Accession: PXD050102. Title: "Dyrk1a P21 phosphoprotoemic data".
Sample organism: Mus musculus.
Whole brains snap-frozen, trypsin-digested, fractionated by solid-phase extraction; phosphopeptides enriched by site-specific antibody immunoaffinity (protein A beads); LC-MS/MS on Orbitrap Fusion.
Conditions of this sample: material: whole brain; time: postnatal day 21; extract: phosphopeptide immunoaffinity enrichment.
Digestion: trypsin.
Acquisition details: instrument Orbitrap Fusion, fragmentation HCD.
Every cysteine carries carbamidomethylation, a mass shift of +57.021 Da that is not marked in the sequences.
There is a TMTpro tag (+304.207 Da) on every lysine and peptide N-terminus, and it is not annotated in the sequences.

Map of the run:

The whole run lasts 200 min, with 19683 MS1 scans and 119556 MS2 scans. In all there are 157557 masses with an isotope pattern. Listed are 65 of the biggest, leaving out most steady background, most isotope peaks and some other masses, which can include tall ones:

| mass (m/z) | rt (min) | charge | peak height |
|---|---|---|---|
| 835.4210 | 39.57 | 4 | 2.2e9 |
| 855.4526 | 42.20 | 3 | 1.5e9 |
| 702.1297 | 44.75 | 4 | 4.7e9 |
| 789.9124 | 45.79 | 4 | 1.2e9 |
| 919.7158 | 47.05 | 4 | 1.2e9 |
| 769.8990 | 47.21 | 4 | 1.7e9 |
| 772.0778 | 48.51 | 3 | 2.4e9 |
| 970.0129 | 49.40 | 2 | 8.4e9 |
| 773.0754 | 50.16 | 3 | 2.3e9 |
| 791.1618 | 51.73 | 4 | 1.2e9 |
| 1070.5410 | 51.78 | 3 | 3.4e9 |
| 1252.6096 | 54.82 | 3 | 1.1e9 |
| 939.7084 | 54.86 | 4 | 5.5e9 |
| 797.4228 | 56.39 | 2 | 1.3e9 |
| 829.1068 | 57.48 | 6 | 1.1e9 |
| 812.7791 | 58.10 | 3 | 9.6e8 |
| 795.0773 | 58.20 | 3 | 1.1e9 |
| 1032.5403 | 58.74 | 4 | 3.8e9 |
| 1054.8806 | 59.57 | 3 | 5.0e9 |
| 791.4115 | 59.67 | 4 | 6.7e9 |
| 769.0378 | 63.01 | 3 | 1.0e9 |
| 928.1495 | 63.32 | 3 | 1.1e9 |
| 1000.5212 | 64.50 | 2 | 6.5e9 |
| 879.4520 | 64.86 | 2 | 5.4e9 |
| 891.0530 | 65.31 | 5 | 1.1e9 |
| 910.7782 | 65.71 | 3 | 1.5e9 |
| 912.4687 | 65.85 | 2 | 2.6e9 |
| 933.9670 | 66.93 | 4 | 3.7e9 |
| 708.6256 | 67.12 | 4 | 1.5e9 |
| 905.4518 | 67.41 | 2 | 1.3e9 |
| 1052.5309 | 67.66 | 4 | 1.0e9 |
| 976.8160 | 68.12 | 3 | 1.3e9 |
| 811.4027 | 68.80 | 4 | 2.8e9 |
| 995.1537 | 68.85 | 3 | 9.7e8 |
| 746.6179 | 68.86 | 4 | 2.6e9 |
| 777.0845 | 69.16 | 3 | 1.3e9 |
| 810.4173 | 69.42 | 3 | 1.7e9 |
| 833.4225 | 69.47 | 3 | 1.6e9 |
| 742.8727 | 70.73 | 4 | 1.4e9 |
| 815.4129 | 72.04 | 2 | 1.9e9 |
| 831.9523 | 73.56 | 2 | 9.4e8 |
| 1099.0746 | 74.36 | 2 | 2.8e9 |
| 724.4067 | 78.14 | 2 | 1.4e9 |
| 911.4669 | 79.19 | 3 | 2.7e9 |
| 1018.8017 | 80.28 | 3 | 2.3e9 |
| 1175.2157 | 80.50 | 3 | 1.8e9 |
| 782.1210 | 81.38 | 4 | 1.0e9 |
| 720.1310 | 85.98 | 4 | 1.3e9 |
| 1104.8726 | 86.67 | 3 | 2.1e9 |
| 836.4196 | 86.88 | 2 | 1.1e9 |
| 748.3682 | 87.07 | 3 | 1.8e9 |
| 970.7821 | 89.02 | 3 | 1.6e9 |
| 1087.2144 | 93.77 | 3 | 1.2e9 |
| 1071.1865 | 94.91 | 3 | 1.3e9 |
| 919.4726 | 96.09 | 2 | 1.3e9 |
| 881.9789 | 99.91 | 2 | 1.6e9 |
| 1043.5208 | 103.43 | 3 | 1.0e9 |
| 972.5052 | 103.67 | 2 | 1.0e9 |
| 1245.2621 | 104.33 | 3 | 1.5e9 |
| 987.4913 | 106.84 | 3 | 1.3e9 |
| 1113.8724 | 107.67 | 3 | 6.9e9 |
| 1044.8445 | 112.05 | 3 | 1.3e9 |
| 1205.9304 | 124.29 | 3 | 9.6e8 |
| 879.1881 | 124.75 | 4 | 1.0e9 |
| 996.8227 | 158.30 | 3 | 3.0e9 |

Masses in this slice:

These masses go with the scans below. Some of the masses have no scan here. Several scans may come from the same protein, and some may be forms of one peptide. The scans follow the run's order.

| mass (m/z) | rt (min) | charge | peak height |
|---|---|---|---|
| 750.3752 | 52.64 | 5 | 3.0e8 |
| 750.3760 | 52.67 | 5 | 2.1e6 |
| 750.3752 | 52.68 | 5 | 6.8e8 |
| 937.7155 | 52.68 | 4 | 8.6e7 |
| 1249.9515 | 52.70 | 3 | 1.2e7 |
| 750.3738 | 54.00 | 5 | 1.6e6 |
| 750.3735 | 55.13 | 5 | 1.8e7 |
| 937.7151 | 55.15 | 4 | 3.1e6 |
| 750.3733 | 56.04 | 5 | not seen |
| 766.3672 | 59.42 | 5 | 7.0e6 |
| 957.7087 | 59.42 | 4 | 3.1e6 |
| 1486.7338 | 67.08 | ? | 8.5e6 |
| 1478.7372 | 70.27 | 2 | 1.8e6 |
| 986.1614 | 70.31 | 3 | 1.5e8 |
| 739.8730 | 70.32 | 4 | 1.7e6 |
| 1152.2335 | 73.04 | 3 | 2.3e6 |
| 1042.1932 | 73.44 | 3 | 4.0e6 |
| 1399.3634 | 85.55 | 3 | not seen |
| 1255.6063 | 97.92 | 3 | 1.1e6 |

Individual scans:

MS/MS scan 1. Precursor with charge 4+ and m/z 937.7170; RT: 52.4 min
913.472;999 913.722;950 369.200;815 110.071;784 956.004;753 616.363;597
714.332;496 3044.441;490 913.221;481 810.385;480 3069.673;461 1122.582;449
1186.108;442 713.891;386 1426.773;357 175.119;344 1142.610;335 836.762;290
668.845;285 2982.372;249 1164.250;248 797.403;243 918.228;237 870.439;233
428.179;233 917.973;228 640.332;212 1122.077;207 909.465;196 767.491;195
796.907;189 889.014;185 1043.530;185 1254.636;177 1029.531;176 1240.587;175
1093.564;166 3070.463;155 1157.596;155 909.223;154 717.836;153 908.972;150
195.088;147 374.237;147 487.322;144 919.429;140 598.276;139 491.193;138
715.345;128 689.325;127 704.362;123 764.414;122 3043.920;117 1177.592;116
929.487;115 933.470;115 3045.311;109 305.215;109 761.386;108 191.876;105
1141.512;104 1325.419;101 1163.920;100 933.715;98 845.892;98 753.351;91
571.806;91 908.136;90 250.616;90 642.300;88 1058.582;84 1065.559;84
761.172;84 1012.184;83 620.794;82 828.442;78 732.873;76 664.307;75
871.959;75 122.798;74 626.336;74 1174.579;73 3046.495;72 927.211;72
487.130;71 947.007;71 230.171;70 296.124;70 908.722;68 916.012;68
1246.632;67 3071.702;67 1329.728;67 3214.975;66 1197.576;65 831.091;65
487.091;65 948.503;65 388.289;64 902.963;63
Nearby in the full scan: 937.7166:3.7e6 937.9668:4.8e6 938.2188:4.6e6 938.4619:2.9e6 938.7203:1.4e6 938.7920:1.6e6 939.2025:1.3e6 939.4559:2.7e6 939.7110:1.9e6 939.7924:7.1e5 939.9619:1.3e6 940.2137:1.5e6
Identified fragments: y1 175.12 | y3 369.20 | y6 642.30 | y8 810.39 | y10 1329.73 | y11 1426.77 | y11++ 713.89 | y12++ 764.41 | y13++ 828.44 | y14++ 871.96 | y16++ 956.00 | y17++ 1029.53 | y19++ 1093.56 | y20++ 1122.08 | y21++ 1157.60 | y22++ 1186.11 | y23++ 1254.64 | y23+++ 836.76 | y28+++ 1012.18 | b3 714.33 | b7 1141.51 | b8 1240.59 | b9++ 689.33 | b10++ 717.84 | b11++ 753.35 | b14++ 845.89 | b15++ 919.43 | y16-H2O++ 947.01 | y22-NH3++ 1177.59 | b2-H3PO4 487.32 | b3-H3PO4 616.36 | b6-H3PO4 929.49 | b7-H3PO4 1043.53 | b8-H3PO4 1142.61 | b9-H3PO4++ 640.33 | b10-H3PO4++ 668.85 | b11-H3PO4++ 704.36 | b12-H3PO4++ 732.87 | b13-H3PO4++ 761.39 | b14-H3PO4++ 796.91 | b15-H3PO4++ 870.44 | prec-H3PO4++++ 913.22 | internal HG 195.09 | internal PSEN 428.18 | internal PSENVH 664.31 | immonium H 110.07 | intact tag 305.22 | b14-H3PO4++ isotope 797.40 | prec-H3PO4++++ isotope 913.47 | prec-H3PO4++++ 2nd isotope 913.72 | y20++ isotope 1122.58
Top candidate: S(ph)LEPSENVHGAGGAFPASQTPSKPASADGHR - high, 99%

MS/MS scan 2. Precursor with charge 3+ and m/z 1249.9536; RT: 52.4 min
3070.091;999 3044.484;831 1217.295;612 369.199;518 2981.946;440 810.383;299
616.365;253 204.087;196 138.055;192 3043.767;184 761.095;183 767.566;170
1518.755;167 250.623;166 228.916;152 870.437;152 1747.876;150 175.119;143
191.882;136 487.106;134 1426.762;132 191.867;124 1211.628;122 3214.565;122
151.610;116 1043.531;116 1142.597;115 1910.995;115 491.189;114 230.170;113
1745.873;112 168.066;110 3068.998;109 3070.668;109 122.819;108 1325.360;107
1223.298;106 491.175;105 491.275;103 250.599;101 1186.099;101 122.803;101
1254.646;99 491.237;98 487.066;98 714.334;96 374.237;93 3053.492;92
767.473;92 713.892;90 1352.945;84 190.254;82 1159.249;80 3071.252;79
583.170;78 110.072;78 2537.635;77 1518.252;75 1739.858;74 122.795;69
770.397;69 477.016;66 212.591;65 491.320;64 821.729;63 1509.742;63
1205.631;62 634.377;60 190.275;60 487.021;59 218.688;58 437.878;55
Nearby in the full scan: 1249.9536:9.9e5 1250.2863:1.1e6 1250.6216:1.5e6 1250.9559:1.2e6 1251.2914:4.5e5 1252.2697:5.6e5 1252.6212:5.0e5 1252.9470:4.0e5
Same neutral mass as scan 1, at another charge and at about the same time. The peaks in common include scan 1's b3, y1, y3, y8, y11, y11++, y22++ and y23++.
Identified fragments: y1 175.12 | y3 369.20 | y8 810.38 | y11 1426.76 | y11++ 713.89 | y16 1911.00 | y22++ 1186.10 | y23++ 1254.65 | b3 714.33 | b24++ 1518.25 | b3-H3PO4 616.37 | b7-H3PO4 1043.53 | b8-H3PO4 1142.60 | b15-H3PO4 1739.86 | b15-H3PO4++ 870.44 | b24-NH3++ 1509.74 | prec-H3PO4+++ 1217.30 | immonium H 110.07 | b24++ isotope 1518.76
Top candidate: S(ph)LEPSENVHGAGGAFPASQTPSKPASADGHR - fairly high, 90%

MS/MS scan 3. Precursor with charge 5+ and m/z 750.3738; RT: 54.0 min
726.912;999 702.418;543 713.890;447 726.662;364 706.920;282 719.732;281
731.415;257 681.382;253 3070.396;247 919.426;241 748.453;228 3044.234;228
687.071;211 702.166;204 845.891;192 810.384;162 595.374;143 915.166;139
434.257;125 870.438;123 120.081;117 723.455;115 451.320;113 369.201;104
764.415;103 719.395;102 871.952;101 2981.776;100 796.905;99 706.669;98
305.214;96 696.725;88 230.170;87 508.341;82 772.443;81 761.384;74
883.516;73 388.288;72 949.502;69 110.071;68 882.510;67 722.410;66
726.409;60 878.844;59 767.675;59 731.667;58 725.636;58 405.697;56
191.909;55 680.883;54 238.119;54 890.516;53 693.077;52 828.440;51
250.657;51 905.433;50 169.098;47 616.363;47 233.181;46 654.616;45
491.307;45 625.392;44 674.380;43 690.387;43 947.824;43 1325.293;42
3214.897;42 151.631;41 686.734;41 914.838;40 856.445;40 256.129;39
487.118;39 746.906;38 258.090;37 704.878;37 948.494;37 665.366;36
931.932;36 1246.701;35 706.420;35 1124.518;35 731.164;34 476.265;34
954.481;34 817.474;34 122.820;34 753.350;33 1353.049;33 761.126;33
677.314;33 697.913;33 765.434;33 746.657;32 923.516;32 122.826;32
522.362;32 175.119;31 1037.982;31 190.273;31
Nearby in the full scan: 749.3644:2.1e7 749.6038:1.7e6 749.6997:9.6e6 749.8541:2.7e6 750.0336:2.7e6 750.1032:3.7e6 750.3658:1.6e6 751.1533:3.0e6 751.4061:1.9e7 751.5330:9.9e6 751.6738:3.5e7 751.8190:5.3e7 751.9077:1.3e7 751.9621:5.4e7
The same neutral mass as scan 1, at another charge, but 2 min later. A modification may sit on another residue here, which would move the fragments between the two sites. The peaks in common include scan 1's b15++, y1, y3, y8, y11++, y12++, y13++ and y14++.
Identified fragments: y1 175.12 | y3 369.20 | y8 810.38 | y8++ 405.70 | y10++ 665.37 | y11++ 713.89 | y11+++ 476.27 | y12++ 764.42 | y13++ 828.44 | y14++ 871.95 | b11++ 753.35 | b14++ 845.89 | b15++ 919.43 | y11-H2O++ 704.88 | b3-H2O 616.36 | b13-H3PO4++ 761.38 | b14-H3PO4++ 796.91 | b15-H3PO4++ 870.44 | b17-H3PO4++ 954.48 | b18-H2O++ 1037.98 | internal PAS-H2O 238.12 | internal PAS 256.13 | immonium H 110.07 | immonium F 120.08 | intact tag 305.21
Top candidate: SLEPS(ph)ENVHGAGGAFPASQTPSKPASADGHR - medium, 70% / S(ph)LEPSENVHGAGGAFPASQTPSKPASADGHR - very low, 20%
Localization is not certain.

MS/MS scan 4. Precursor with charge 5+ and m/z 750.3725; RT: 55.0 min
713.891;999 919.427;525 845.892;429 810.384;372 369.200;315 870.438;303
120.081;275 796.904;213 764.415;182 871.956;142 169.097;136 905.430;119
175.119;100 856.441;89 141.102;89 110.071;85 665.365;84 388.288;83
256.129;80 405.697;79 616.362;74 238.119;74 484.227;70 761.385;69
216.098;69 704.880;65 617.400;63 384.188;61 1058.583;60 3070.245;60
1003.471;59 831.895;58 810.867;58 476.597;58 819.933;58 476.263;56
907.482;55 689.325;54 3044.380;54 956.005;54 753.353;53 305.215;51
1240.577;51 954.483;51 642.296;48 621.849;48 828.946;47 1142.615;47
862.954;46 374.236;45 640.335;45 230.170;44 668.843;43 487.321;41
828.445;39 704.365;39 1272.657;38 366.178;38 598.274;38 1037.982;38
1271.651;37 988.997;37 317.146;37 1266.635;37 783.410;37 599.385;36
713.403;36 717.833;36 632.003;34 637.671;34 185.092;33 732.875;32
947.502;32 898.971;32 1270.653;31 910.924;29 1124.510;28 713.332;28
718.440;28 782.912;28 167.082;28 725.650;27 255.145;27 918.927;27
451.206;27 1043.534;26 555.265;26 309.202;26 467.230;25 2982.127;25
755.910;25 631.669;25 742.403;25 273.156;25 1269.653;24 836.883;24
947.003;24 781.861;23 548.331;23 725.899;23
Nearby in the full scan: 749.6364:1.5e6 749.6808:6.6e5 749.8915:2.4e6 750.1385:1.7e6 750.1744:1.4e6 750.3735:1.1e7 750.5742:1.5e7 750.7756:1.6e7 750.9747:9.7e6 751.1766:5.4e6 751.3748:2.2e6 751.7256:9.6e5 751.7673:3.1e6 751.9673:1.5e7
Same neutral mass as scan 1, in a different charge state, but 3 min later. Shared peaks include scan 1's y3, y6, y8, y11++, y12++, y13++, y14++ and y16++.
Identified fragments: y1 175.12 | y3 369.20 | y4 484.23 | y5 555.27 | y6 642.30 | y7 713.33 | y8 810.38 | y8++ 405.70 | y9++ 621.85 | y10++ 665.37 | y11++ 713.89 | y11+++ 476.26 | y12++ 764.42 | y13++ 828.45 | y14++ 871.96 | y15++ 907.48 | y16++ 956.01 | y16+++ 637.67 | b8 1240.58 | b9++ 689.33 | b10++ 717.83 | b11++ 753.35 | b12++ 781.86 | b14++ 845.89 | b15++ 919.43 | b17++ 1003.47 | y11-H2O++ 704.88 | y13-NH3++ 819.93 | y14-H2O++ 862.95 | y15-NH3++ 898.97 | y16-H2O++ 947.00 | b2-H3PO4 487.32 | b3-H3PO4 616.36 | b7-H3PO4 1043.53 | b9-H3PO4++ 640.34 | b10-H3PO4++ 668.84 | b11-H3PO4++ 704.37 | b12-H3PO4++ 732.88 | b13-H3PO4++ 761.39 | b14-H3PO4++ 796.90 | b14-H2O++ 836.88 | b15-H3PO4++ 870.44 | b17-H3PO4++ 954.48 | b18-H2O++ 1037.98 | internal PA-CO 141.10 | internal PS-H2O 167.08 | internal PA 169.10 | internal PS 185.09 | internal SQ 216.10 | internal PAS-H2O 238.12 | internal PAS 256.13 | internal SQT 317.15 | internal PASQ 384.19 | internal TPSK 718.44 | immonium H 110.07 | immonium F 120.08 | intact tag 305.22 | y11+++ isotope 476.60 | y13++ isotope 828.95 | y16-H2O++ isotope 947.50
Top candidate: S(ph)LEPSENVHGAGGAFPASQTPSKPASADGHR - high, 98%

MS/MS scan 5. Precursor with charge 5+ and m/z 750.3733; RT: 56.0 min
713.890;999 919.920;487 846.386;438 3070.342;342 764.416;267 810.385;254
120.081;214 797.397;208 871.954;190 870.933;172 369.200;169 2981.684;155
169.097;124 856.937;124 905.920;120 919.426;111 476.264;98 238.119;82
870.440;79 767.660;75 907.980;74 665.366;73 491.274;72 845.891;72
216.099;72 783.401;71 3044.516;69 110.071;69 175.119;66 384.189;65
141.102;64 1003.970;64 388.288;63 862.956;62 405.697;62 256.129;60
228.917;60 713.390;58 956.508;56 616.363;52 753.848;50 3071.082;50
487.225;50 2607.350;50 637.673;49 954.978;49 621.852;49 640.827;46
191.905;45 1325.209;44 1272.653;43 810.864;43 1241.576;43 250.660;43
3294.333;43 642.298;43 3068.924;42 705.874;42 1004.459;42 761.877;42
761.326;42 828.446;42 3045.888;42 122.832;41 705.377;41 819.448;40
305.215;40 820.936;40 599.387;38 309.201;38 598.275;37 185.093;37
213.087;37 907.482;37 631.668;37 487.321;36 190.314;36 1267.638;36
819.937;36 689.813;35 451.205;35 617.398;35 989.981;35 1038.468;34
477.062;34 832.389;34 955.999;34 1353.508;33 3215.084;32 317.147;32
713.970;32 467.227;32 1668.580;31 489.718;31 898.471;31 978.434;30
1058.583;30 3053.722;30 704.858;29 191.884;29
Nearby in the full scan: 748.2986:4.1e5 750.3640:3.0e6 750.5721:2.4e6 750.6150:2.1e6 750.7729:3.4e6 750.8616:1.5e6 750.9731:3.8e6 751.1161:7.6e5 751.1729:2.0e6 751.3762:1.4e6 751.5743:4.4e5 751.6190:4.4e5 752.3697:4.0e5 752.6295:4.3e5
The same precursor as scan 4. The peaks in common include that scan's y11++, y11+++, y12++, y13++, y14++, y15++, y16++ and y16+++.
Identified fragments: y1 175.12 | y3 369.20 | y6 642.30 | y8 810.39 | y8++ 405.70 | y9++ 621.85 | y10++ 665.37 | y11++ 713.89 | y11+++ 476.26 | y12++ 764.42 | y13++ 828.45 | y14++ 871.95 | y15++ 907.48 | y16++ 956.00 | y16+++ 637.67 | y24 2607.35 | b14++ 845.89 | b15++ 919.43 | y11-NH3++ 705.38 | y13-H2O++ 819.45 | y13-NH3++ 819.94 | y14-H2O++ 862.96 | y15-H2O++ 898.47 | b2-H3PO4 487.32 | b3-H3PO4 616.36 | b15-H3PO4++ 870.44 | b18-NH3++ 1038.47 | internal PA-CO 141.10 | internal PA 169.10 | internal PS 185.09 | internal SQ 216.10 | internal PAS-H2O 238.12 | internal PAS 256.13 | internal SQT 317.15 | internal PASQ 384.19 | internal PSK-H2O 599.39 | internal PSK 617.40 | immonium H 110.07 | immonium F 120.08 | intact tag 305.22 | y11-NH3++ isotope 705.87 | y15++ isotope 907.98 | y16++ isotope 956.51
Top candidate: S(ph)LEPSENVHGAGGAFPASQTPSKPASADGHR - medium, 65% / SLEPS(ph)ENVHGAGGAFPASQTPSKPASADGHR - very low, 30%
Localization is not certain.

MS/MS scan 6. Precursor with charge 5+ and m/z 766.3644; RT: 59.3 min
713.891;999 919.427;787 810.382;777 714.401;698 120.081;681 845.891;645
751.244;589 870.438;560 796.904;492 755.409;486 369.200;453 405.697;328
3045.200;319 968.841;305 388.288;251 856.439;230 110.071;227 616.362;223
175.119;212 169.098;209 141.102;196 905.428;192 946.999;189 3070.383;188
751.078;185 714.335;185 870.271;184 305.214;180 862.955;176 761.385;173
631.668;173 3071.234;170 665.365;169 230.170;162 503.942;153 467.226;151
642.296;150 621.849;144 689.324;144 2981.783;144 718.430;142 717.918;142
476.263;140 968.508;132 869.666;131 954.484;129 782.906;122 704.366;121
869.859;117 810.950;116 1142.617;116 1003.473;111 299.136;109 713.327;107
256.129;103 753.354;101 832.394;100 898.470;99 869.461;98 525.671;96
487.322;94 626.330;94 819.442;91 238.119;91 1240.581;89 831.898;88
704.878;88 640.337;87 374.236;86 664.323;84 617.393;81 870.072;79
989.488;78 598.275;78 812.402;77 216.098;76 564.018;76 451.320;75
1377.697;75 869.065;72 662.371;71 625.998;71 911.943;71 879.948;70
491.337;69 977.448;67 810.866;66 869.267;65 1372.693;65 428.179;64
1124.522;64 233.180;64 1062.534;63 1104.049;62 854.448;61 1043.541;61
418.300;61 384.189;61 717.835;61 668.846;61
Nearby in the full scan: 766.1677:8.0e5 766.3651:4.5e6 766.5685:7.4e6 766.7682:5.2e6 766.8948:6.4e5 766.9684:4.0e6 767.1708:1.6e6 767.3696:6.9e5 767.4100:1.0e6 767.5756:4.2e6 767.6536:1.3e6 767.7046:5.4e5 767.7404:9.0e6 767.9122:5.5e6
Compared with scan 2, this peptide measures about 79.95 Da heavier. Shared peaks include that scan's b3, y1, y3, y8 and y11++.
Identified fragments: y1 175.12 | y3 369.20 | y6 642.30 | y7 713.33 | y8 810.38 | y8++ 405.70 | y9++ 621.85 | y10++ 665.37 | y11++ 713.89 | y11+++ 476.26 | y14++ 911.94 | y16+++ 664.32 | b3 714.34 | b8 1240.58 | b9++ 689.32 | b10++ 717.84 | b11++ 753.35 | b14++ 845.89 | b15++ 919.43 | b17++ 1003.47 | y12-H3PO4++ 755.41 | y13-H3PO4++ 819.44 | y14-H3PO4++ 862.96 | y15-H3PO4++ 898.47 | y16-H3PO4++ 947.00 | b2-H3PO4 487.32 | b3-H3PO4 616.36 | b7-H3PO4 1043.54 | b9-H3PO4++ 640.34 | b10-H3PO4++ 668.85 | b11-H3PO4++ 704.37 | b13-H3PO4++ 761.39 | b14-H3PO4++ 796.90 | b15-H3PO4++ 870.44 | b17-H3PO4++ 954.48 | internal PA-CO 141.10 | internal PA 169.10 | internal SQ 216.10 | internal PAS-H2O 238.12 | internal PAS 256.13 | internal PASQ 384.19 | internal PSEN 428.18 | internal PSK 617.39 | immonium H 110.07 | immonium F 120.08 | intact tag 305.21
Top candidate: S(ph)LEPSENVHGAGGAFPASQT(ph)PSKPASADGHR - high, 98%

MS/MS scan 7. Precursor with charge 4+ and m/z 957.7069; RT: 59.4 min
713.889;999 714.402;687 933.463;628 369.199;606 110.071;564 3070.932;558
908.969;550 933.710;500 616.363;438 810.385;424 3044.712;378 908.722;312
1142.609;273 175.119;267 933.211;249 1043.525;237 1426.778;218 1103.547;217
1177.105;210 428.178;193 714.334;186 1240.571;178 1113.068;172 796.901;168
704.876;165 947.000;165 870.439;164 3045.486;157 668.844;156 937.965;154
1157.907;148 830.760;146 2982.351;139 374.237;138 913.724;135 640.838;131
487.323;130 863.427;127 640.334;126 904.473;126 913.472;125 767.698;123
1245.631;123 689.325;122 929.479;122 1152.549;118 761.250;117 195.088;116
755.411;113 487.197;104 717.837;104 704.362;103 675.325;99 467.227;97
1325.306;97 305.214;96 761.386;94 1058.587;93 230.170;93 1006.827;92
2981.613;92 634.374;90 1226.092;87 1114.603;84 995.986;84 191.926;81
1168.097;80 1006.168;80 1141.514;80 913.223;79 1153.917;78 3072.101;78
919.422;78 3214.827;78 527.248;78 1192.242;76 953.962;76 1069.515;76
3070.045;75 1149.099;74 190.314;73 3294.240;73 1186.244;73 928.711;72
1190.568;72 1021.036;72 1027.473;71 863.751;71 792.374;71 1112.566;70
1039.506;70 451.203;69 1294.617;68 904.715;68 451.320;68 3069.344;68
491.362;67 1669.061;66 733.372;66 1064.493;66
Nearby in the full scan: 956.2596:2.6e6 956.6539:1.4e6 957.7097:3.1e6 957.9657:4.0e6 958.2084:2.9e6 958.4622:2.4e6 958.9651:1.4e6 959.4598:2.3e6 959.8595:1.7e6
The same neutral mass as scan 6, at another charge and at about the same time. The peaks in common include scan 6's b8, b9++, b10++, b15++, y1, y3, y8 and y11++.
Identified fragments: y1 175.12 | y3 369.20 | y8 810.39 | y11 1426.78 | y11++ 713.89 | y16++ 995.99 | y17++ 1069.52 | y22++ 1226.09 | y23++ 1294.62 | y23+++ 863.43 | b3 714.33 | b6 1027.47 | b7 1141.51 | b8 1240.57 | b9++ 689.33 | b10++ 717.84 | b15++ 919.42 | b23+++ 1006.83 | y8-H2O 792.37 | y11-H2O++ 704.88 | y12-H3PO4++ 755.41 | y16-H3PO4++ 947.00 | y20-H3PO4++ 1113.07 | y22-H3PO4++ 1177.11 | y23-H3PO4++ 1245.63 | b2-H3PO4 487.32 | b3-H3PO4 616.36 | b6-H3PO4 929.48 | b7-H3PO4 1043.53 | b8-H3PO4 1142.61 | b9-H3PO4++ 640.33 | b10-H3PO4++ 668.84 | b11-H3PO4++ 704.36 | b13-H3PO4++ 761.39 | b14-H3PO4++ 796.90 | b15-H3PO4++ 870.44 | b20-H3PO4++ 1152.55 | prec-H3PO4++++ 933.21 | internal HG 195.09 | internal PSEN 428.18 | internal PSENV 527.25 | immonium H 110.07 | intact tag 305.21 | b9-H3PO4++ isotope 640.84 | prec-H3PO4++++ isotope 933.46 | prec-H3PO4++++ 2nd isotope 933.71
Top candidate: S(ph)LEPSENVHGAGGAFPASQT(ph)PSKPASADGHR - fairly high, 95%

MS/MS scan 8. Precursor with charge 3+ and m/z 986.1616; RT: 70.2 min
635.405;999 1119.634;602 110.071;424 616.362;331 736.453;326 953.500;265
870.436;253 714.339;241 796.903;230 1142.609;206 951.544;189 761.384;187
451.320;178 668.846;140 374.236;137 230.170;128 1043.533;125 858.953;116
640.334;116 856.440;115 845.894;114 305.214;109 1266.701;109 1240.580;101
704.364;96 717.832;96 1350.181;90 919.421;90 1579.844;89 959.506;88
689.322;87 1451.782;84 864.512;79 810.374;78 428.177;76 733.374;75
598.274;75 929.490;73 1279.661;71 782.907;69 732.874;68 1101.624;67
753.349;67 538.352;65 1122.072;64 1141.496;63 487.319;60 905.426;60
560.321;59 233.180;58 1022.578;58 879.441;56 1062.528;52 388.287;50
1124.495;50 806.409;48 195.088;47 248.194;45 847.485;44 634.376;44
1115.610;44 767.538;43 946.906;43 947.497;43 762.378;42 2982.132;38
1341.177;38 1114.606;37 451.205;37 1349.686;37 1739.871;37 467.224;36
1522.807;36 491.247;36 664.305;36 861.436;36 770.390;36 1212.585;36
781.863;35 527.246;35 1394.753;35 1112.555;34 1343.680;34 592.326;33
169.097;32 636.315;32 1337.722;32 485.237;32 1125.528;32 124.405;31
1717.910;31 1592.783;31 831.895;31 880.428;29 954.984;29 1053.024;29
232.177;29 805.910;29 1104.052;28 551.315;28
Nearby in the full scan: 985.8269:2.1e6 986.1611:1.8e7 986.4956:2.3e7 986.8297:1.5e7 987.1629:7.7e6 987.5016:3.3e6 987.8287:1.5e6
Against scan 4, the neutral mass is about 791.36 Da lighter. Recurring here: that scan's b8, b9++, b10++, b11++, b12++, b14++ and b15++. Shifted by that mass, divided by the ion's charge: scan 4's y16++ to 560.32 (y8++ here).
Identified fragments: y1 451.32 | y2 538.35 | y3 635.41 | y4 736.45 | y5 864.51 | y6 951.54 | y7 1022.58 | y8 1119.63 | y8++ 560.32 | y9 1266.70 | y11 1394.75 | y12 1451.78 | y13 1522.81 | y14 1579.84 | y15++ 858.95 | y20++ 1122.07 | b3 714.34 | b8 1240.58 | b9++ 689.32 | b10++ 717.83 | b11++ 753.35 | b12++ 781.86 | b13++ 810.37 | b14++ 845.89 | b15++ 919.42 | y5-NH3 847.49 | y8-H2O 1101.62 | y8-H2O++ 551.32 | b2-H3PO4 487.32 | b3-H3PO4 616.36 | b6-H3PO4 929.49 | b7-H3PO4 1043.53 | b8-H3PO4 1142.61 | b9-H3PO4 1279.66 | b9-H3PO4++ 640.33 | b10-H3PO4++ 668.85 | b11-H3PO4++ 704.36 | b12-H3PO4++ 732.87 | b13-H3PO4++ 761.38 | b14-H3PO4++ 796.90 | b15-H3PO4 1739.87 | b15-H3PO4++ 870.44 | b20-H3PO4++ 1112.56 | a8 1212.59 | prec-H3PO4+++ 953.50 | internal PA 169.10 | internal HG 195.09 | internal PSEN 428.18 | internal PASQT 485.24 | internal PSENV 527.25 | internal PSENVH 664.31 | immonium H 110.07 | intact tag 305.21 | b12-H3PO4++ isotope 733.37
Top candidate: S(ph)LEPSENVHGAGGAFPASQTPSK - high, 99%

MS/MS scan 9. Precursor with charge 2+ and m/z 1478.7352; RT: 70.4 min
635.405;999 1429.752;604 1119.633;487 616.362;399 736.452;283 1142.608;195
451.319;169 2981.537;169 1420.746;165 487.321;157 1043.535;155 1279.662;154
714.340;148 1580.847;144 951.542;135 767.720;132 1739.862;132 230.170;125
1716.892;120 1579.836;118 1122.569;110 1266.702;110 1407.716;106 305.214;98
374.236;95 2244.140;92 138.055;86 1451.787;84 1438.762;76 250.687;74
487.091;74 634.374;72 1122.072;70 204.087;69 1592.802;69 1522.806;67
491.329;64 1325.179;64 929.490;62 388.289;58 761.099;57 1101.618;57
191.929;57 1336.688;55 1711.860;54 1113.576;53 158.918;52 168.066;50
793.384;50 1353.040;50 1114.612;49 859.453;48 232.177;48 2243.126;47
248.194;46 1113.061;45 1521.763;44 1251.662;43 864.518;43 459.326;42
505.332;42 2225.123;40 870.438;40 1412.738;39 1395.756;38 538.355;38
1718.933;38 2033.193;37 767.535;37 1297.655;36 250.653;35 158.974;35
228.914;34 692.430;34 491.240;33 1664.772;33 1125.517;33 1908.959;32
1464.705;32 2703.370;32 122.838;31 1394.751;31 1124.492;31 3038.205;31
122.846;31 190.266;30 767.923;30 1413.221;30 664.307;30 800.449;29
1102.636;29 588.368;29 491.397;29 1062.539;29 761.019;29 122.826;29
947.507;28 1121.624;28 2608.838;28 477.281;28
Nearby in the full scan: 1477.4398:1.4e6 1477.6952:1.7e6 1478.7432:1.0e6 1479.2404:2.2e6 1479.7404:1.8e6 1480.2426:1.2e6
The same neutral mass as scan 8, in a different charge state and at about the same time. Shared peaks include that scan's y6, y8, y9, y11, y12, y13, y14 and y20++.
Identified fragments: y1 451.32 | y2 538.36 | y3 635.41 | y4 736.45 | y5 864.52 | y6 951.54 | y8 1119.63 | y9 1266.70 | y11 1394.75 | y12 1451.79 | y13 1522.81 | y14 1579.84 | y15 1716.89 | y20 2243.13 | y20++ 1122.07 | b3 714.34 | y8-H2O 1101.62 | y20-H2O 2225.12 | y20-H2O++ 1113.06 | b2-H3PO4 487.32 | b3-H3PO4 616.36 | b4-H2O 793.38 | b5-H3PO4 800.45 | b6-H3PO4 929.49 | b7-H3PO4 1043.54 | b7-NH3 1124.49 | b8-H3PO4 1142.61 | b9-H3PO4 1279.66 | b10-H3PO4 1336.69 | b11-H3PO4 1407.72 | b13-H3PO4 1521.76 | b14-H3PO4 1592.80 | b15-H3PO4 1739.86 | b15-H3PO4++ 870.44 | prec-H3PO4++ 1429.75 | internal PSENVH 664.31 | intact tag 305.21 | y20++ isotope 1122.57 | y11 isotope 1395.76 | y14 isotope 1580.85 | y20 isotope 2244.14
Top candidate: S(ph)LEPSENVHGAGGAFPASQTPSK - high, 99%

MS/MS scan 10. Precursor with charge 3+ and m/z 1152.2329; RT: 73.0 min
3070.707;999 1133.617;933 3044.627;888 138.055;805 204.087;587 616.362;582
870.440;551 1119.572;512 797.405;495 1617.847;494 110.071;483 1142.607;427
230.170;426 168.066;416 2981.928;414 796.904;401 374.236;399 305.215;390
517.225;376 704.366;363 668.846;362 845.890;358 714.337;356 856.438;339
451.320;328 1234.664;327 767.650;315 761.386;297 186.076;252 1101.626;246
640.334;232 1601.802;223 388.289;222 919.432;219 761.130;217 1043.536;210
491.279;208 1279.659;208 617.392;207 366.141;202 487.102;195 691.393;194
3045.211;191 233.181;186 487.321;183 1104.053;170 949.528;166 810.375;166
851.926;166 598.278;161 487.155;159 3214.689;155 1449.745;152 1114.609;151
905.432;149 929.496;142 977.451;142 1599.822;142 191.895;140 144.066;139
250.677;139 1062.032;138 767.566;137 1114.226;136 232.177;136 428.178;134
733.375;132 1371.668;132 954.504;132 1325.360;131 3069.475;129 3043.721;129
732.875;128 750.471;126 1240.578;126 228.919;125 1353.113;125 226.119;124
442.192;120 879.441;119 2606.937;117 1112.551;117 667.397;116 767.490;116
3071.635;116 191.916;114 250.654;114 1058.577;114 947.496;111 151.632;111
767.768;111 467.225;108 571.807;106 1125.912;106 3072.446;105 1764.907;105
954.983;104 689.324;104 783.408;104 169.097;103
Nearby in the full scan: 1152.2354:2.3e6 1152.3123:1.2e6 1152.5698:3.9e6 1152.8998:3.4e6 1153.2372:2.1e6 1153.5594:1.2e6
Compared with scan 4, the neutral mass is about 293.15 Da lighter. Recurring here: that scan's b8, b9++, b14++ and b15++. Moved by the same mass: that scan's y8 to 517.23 (y6 here).
Identified fragments: y6 517.23 | y7 949.53 | y9 1133.62 | y10 1234.66 | y12 1449.75 | y14 1617.85 | y15 1764.91 | b3 714.34 | b8 1240.58 | b9++ 689.32 | b13++ 810.38 | b14++ 845.89 | b15++ 919.43 | y14-H2O 1599.82 | b2-H3PO4 487.32 | b3-H3PO4 616.36 | b6-H3PO4 929.50 | b7-H3PO4 1043.54 | b8-H3PO4 1142.61 | b9-H3PO4 1279.66 | b9-H3PO4++ 640.33 | b10-H3PO4++ 668.85 | b11-H3PO4++ 704.37 | b12-H3PO4++ 732.88 | b13-H3PO4++ 761.39 | b14-H3PO4++ 796.90 | b15-H3PO4++ 870.44 | b19-H3PO4++ 1062.03 | b20-H3PO4++ 1112.55 | prec-H3PO4+++ 1119.57 | internal PSEN 428.18 | internal PASAD 442.19 | internal PSK 617.39 | immonium H 110.07 | intact tag 305.22 | b12-H3PO4++ isotope 733.38 | b14-H3PO4++ isotope 797.41
Top candidate: S(ph)LEPSENVHGAGGAFPASQTPSKPASADG - high, 99%

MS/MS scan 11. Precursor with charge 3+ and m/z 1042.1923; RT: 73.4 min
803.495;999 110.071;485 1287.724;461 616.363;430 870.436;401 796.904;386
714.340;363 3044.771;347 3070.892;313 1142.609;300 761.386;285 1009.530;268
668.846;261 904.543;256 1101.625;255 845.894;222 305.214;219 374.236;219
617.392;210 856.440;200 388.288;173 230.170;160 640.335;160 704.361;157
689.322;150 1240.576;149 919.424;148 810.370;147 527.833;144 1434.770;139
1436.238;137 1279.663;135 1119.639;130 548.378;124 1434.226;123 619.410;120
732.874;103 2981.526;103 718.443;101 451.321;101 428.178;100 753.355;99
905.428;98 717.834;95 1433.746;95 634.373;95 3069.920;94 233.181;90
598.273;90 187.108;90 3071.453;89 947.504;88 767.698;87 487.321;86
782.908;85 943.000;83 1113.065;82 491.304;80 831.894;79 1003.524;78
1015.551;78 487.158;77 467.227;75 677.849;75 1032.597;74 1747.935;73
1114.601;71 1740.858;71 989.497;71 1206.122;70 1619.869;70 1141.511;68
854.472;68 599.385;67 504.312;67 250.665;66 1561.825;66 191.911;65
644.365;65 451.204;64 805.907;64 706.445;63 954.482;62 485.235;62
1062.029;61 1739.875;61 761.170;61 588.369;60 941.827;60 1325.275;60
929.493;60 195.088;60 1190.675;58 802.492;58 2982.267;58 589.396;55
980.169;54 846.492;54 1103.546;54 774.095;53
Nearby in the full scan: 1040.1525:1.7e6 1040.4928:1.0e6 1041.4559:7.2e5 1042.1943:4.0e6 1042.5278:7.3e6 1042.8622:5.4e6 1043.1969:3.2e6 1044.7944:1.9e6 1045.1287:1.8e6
Compared with scan 8, this peptide measures about 168.09 Da heavier. Recurring here: scan 8's b3, b8, b9++, b10++, b11++, b13++, b14++ and b15++. Shifted by that mass: that scan's y1 to 619.41 (y3 here), y2 to 706.45 (y4 here), y3 to 803.50 (y5 here), y4 to 904.54 (y6 here), y5 to 1032.60 (y7 here).
Identified fragments: y2 187.11 | y3 619.41 | y4 706.45 | y5 803.50 | y6 904.54 | y7 1032.60 | y8 1119.64 | y9 1190.68 | y10 1287.72 | y10++ 644.37 | y14 1619.87 | y16 1747.94 | y17++ 943.00 | y22++ 1206.12 | b3 714.34 | b7 1141.51 | b8 1240.58 | b9++ 689.32 | b10++ 717.83 | b11++ 753.36 | b13++ 810.37 | b14++ 845.89 | b15++ 919.42 | y8-H2O 1101.63 | b2-H3PO4 487.32 | b3-H3PO4 616.36 | b6-H3PO4 929.49 | b8-H3PO4 1142.61 | b9-H3PO4 1279.66 | b9-H3PO4++ 640.34 | b10-H3PO4++ 668.85 | b11-H3PO4++ 704.36 | b12-H3PO4++ 732.87 | b13-H3PO4++ 761.39 | b14-H3PO4++ 796.90 | b15-H3PO4 1739.88 | b15-H3PO4++ 870.44 | b17-H3PO4++ 954.48 | b19-H3PO4++ 1062.03 | prec-H3PO4+++ 1009.53 | internal HG 195.09 | internal PSEN 428.18 | internal PASQT 485.24 | internal PSK-H2O 599.39 | internal PSK 617.39 | internal TPSK 718.44 | immonium H 110.07 | intact tag 305.21
Top candidate: S(ph)LEPSENVHGAGGAFPASQTPSKPA - high, 99%

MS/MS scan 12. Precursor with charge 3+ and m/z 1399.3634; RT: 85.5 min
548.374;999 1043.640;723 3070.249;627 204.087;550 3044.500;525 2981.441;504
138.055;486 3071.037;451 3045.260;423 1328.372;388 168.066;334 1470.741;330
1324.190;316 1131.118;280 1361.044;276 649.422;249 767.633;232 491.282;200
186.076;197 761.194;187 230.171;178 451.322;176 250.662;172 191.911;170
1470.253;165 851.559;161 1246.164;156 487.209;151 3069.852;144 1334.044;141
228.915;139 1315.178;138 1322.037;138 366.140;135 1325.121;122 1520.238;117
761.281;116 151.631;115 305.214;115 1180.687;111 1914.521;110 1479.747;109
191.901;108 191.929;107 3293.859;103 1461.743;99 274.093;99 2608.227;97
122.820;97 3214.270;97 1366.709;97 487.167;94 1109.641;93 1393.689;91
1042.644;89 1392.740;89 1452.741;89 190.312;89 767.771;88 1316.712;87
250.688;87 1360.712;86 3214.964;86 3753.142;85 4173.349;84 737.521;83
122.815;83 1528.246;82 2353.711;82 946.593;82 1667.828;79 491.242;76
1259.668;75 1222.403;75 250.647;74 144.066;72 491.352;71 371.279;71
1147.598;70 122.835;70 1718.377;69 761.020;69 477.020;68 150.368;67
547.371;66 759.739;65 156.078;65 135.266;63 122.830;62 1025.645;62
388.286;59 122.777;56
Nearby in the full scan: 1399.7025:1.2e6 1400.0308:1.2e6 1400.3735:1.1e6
Identified fragments: y1 451.32 | y2 548.37 | y3 649.42 | y6 946.59 | y7 1043.64 | b1 737.52 | b2 851.56 | b4 1109.64 | b5 1180.69 | b12++ 1131.12 | b14++ 1246.16 | y7-H2O 1025.65 | b16-H3PO4++ 1324.19 | b20-H3PO4++ 1528.25 | prec-H3PO4+++ 1366.71 | prec-NH3+++ 1393.69 | intact tag 305.21
Top candidate: KNEEAAEEGFKDTESS(ph)PGSS(ph)PPSLTPK - medium, 65% / KNEEAAEEGFKDTES(ph)SPGSS(ph)PPSLTPK - very low, 15% / KNEEAAEEGFKDTESS(ph)PGS(ph)SPPSLTPK - very low, 5%
Localization is not certain.

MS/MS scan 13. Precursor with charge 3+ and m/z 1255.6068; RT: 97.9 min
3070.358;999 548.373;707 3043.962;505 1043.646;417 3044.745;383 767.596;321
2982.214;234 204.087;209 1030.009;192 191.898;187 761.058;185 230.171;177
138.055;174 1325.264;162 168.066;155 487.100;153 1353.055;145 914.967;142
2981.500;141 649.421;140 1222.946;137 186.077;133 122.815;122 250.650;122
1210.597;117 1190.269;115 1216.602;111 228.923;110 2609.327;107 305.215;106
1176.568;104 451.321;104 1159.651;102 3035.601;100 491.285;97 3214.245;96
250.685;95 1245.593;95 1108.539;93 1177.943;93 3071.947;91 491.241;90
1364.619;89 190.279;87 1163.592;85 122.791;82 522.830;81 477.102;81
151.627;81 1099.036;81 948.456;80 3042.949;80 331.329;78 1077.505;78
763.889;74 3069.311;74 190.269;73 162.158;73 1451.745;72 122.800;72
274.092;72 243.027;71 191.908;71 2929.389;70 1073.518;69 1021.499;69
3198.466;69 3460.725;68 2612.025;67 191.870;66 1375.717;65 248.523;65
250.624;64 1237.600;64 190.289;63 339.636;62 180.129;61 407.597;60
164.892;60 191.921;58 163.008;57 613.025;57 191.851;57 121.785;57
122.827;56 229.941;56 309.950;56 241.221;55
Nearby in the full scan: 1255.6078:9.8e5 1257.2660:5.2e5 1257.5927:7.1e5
Identified fragments: y1 451.32 | y2 548.37 | y3 649.42 | y7 1043.65 | y11 1451.75 | b6 948.46 | b7 1077.51 | b11++ 914.97 | b13++ 1030.01 | b14++ 1073.52 | b13-NH3++ 1021.50 | intact tag 305.22
Top candidate: NEEAAEEGFKDTESS(ph)PGSS(ph)PPSLTPK at M+1 - medium, 65% / NEEAAEEGFKDTESS(ph)PGS(ph)SPPSLTPK at M+1 - very low, 15% / NEEAAEEGFKDTESSPGS(ph)S(ph)PPSLTPK at M+1 - very low, 5%
Localization is not certain.

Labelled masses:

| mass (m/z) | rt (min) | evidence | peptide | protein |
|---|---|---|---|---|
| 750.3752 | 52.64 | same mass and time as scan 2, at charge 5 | S(ph)LEPSENVHGAGGAFPASQTPSKPASADGHR | Src |
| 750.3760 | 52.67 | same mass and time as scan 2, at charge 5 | S(ph)LEPSENVHGAGGAFPASQTPSKPASADGHR | Src |
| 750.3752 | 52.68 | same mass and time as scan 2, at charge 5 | S(ph)LEPSENVHGAGGAFPASQTPSKPASADGHR | Src |
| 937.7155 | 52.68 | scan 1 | S(ph)LEPSENVHGAGGAFPASQTPSKPASADGHR | Src |
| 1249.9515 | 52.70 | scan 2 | S(ph)LEPSENVHGAGGAFPASQTPSKPASADGHR | Src |
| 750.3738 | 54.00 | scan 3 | SLEPS(ph)ENVHGAGGAFPASQTPSKPASADGHR (site uncertain) | Src |
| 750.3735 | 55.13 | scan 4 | S(ph)LEPSENVHGAGGAFPASQTPSKPASADGHR | Src |
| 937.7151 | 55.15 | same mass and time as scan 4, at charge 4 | S(ph)LEPSENVHGAGGAFPASQTPSKPASADGHR | Src |
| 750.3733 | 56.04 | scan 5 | S(ph)LEPSENVHGAGGAFPASQTPSKPASADGHR (site uncertain) | Src |
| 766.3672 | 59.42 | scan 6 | S(ph)LEPSENVHGAGGAFPASQT(ph)PSKPASADGHR | Src |
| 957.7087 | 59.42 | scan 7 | S(ph)LEPSENVHGAGGAFPASQT(ph)PSKPASADGHR | Src |
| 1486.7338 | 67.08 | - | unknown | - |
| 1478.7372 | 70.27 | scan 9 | S(ph)LEPSENVHGAGGAFPASQTPSK | Src |
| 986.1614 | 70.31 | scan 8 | S(ph)LEPSENVHGAGGAFPASQTPSK | Src |
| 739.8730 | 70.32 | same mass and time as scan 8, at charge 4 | S(ph)LEPSENVHGAGGAFPASQTPSK | Src |
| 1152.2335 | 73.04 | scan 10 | S(ph)LEPSENVHGAGGAFPASQTPSKPASADG | Src |
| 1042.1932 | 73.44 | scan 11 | S(ph)LEPSENVHGAGGAFPASQTPSKPA | Src |
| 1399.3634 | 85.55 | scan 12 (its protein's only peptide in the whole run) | KNEEAAEEGFKDTESS(ph)PGSS(ph)PPSLTPK (site uncertain) | Abl1 (rests on one peptide) |
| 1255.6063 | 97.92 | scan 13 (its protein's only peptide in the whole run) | NEEAAEEGFKDTESS(ph)PGSS(ph)PPSLTPK at M+1 (site uncertain) | Abl1 (rests on one peptide) |

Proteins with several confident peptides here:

- Scans 1, 2, 3, 4, 5, 6, 7, 8, 9, 10 and 11: 4 peptides of Proto-oncogene tyrosine-protein kinase Src (Src, P05480). These scans cover residues 17-47 of its 535 residues.
- Scans 12 and 13: 2 peptides of Tyrosine-protein kinase ABL1 (Abl1, P00520). These scans cover residues 788-814 of its 1123 residues.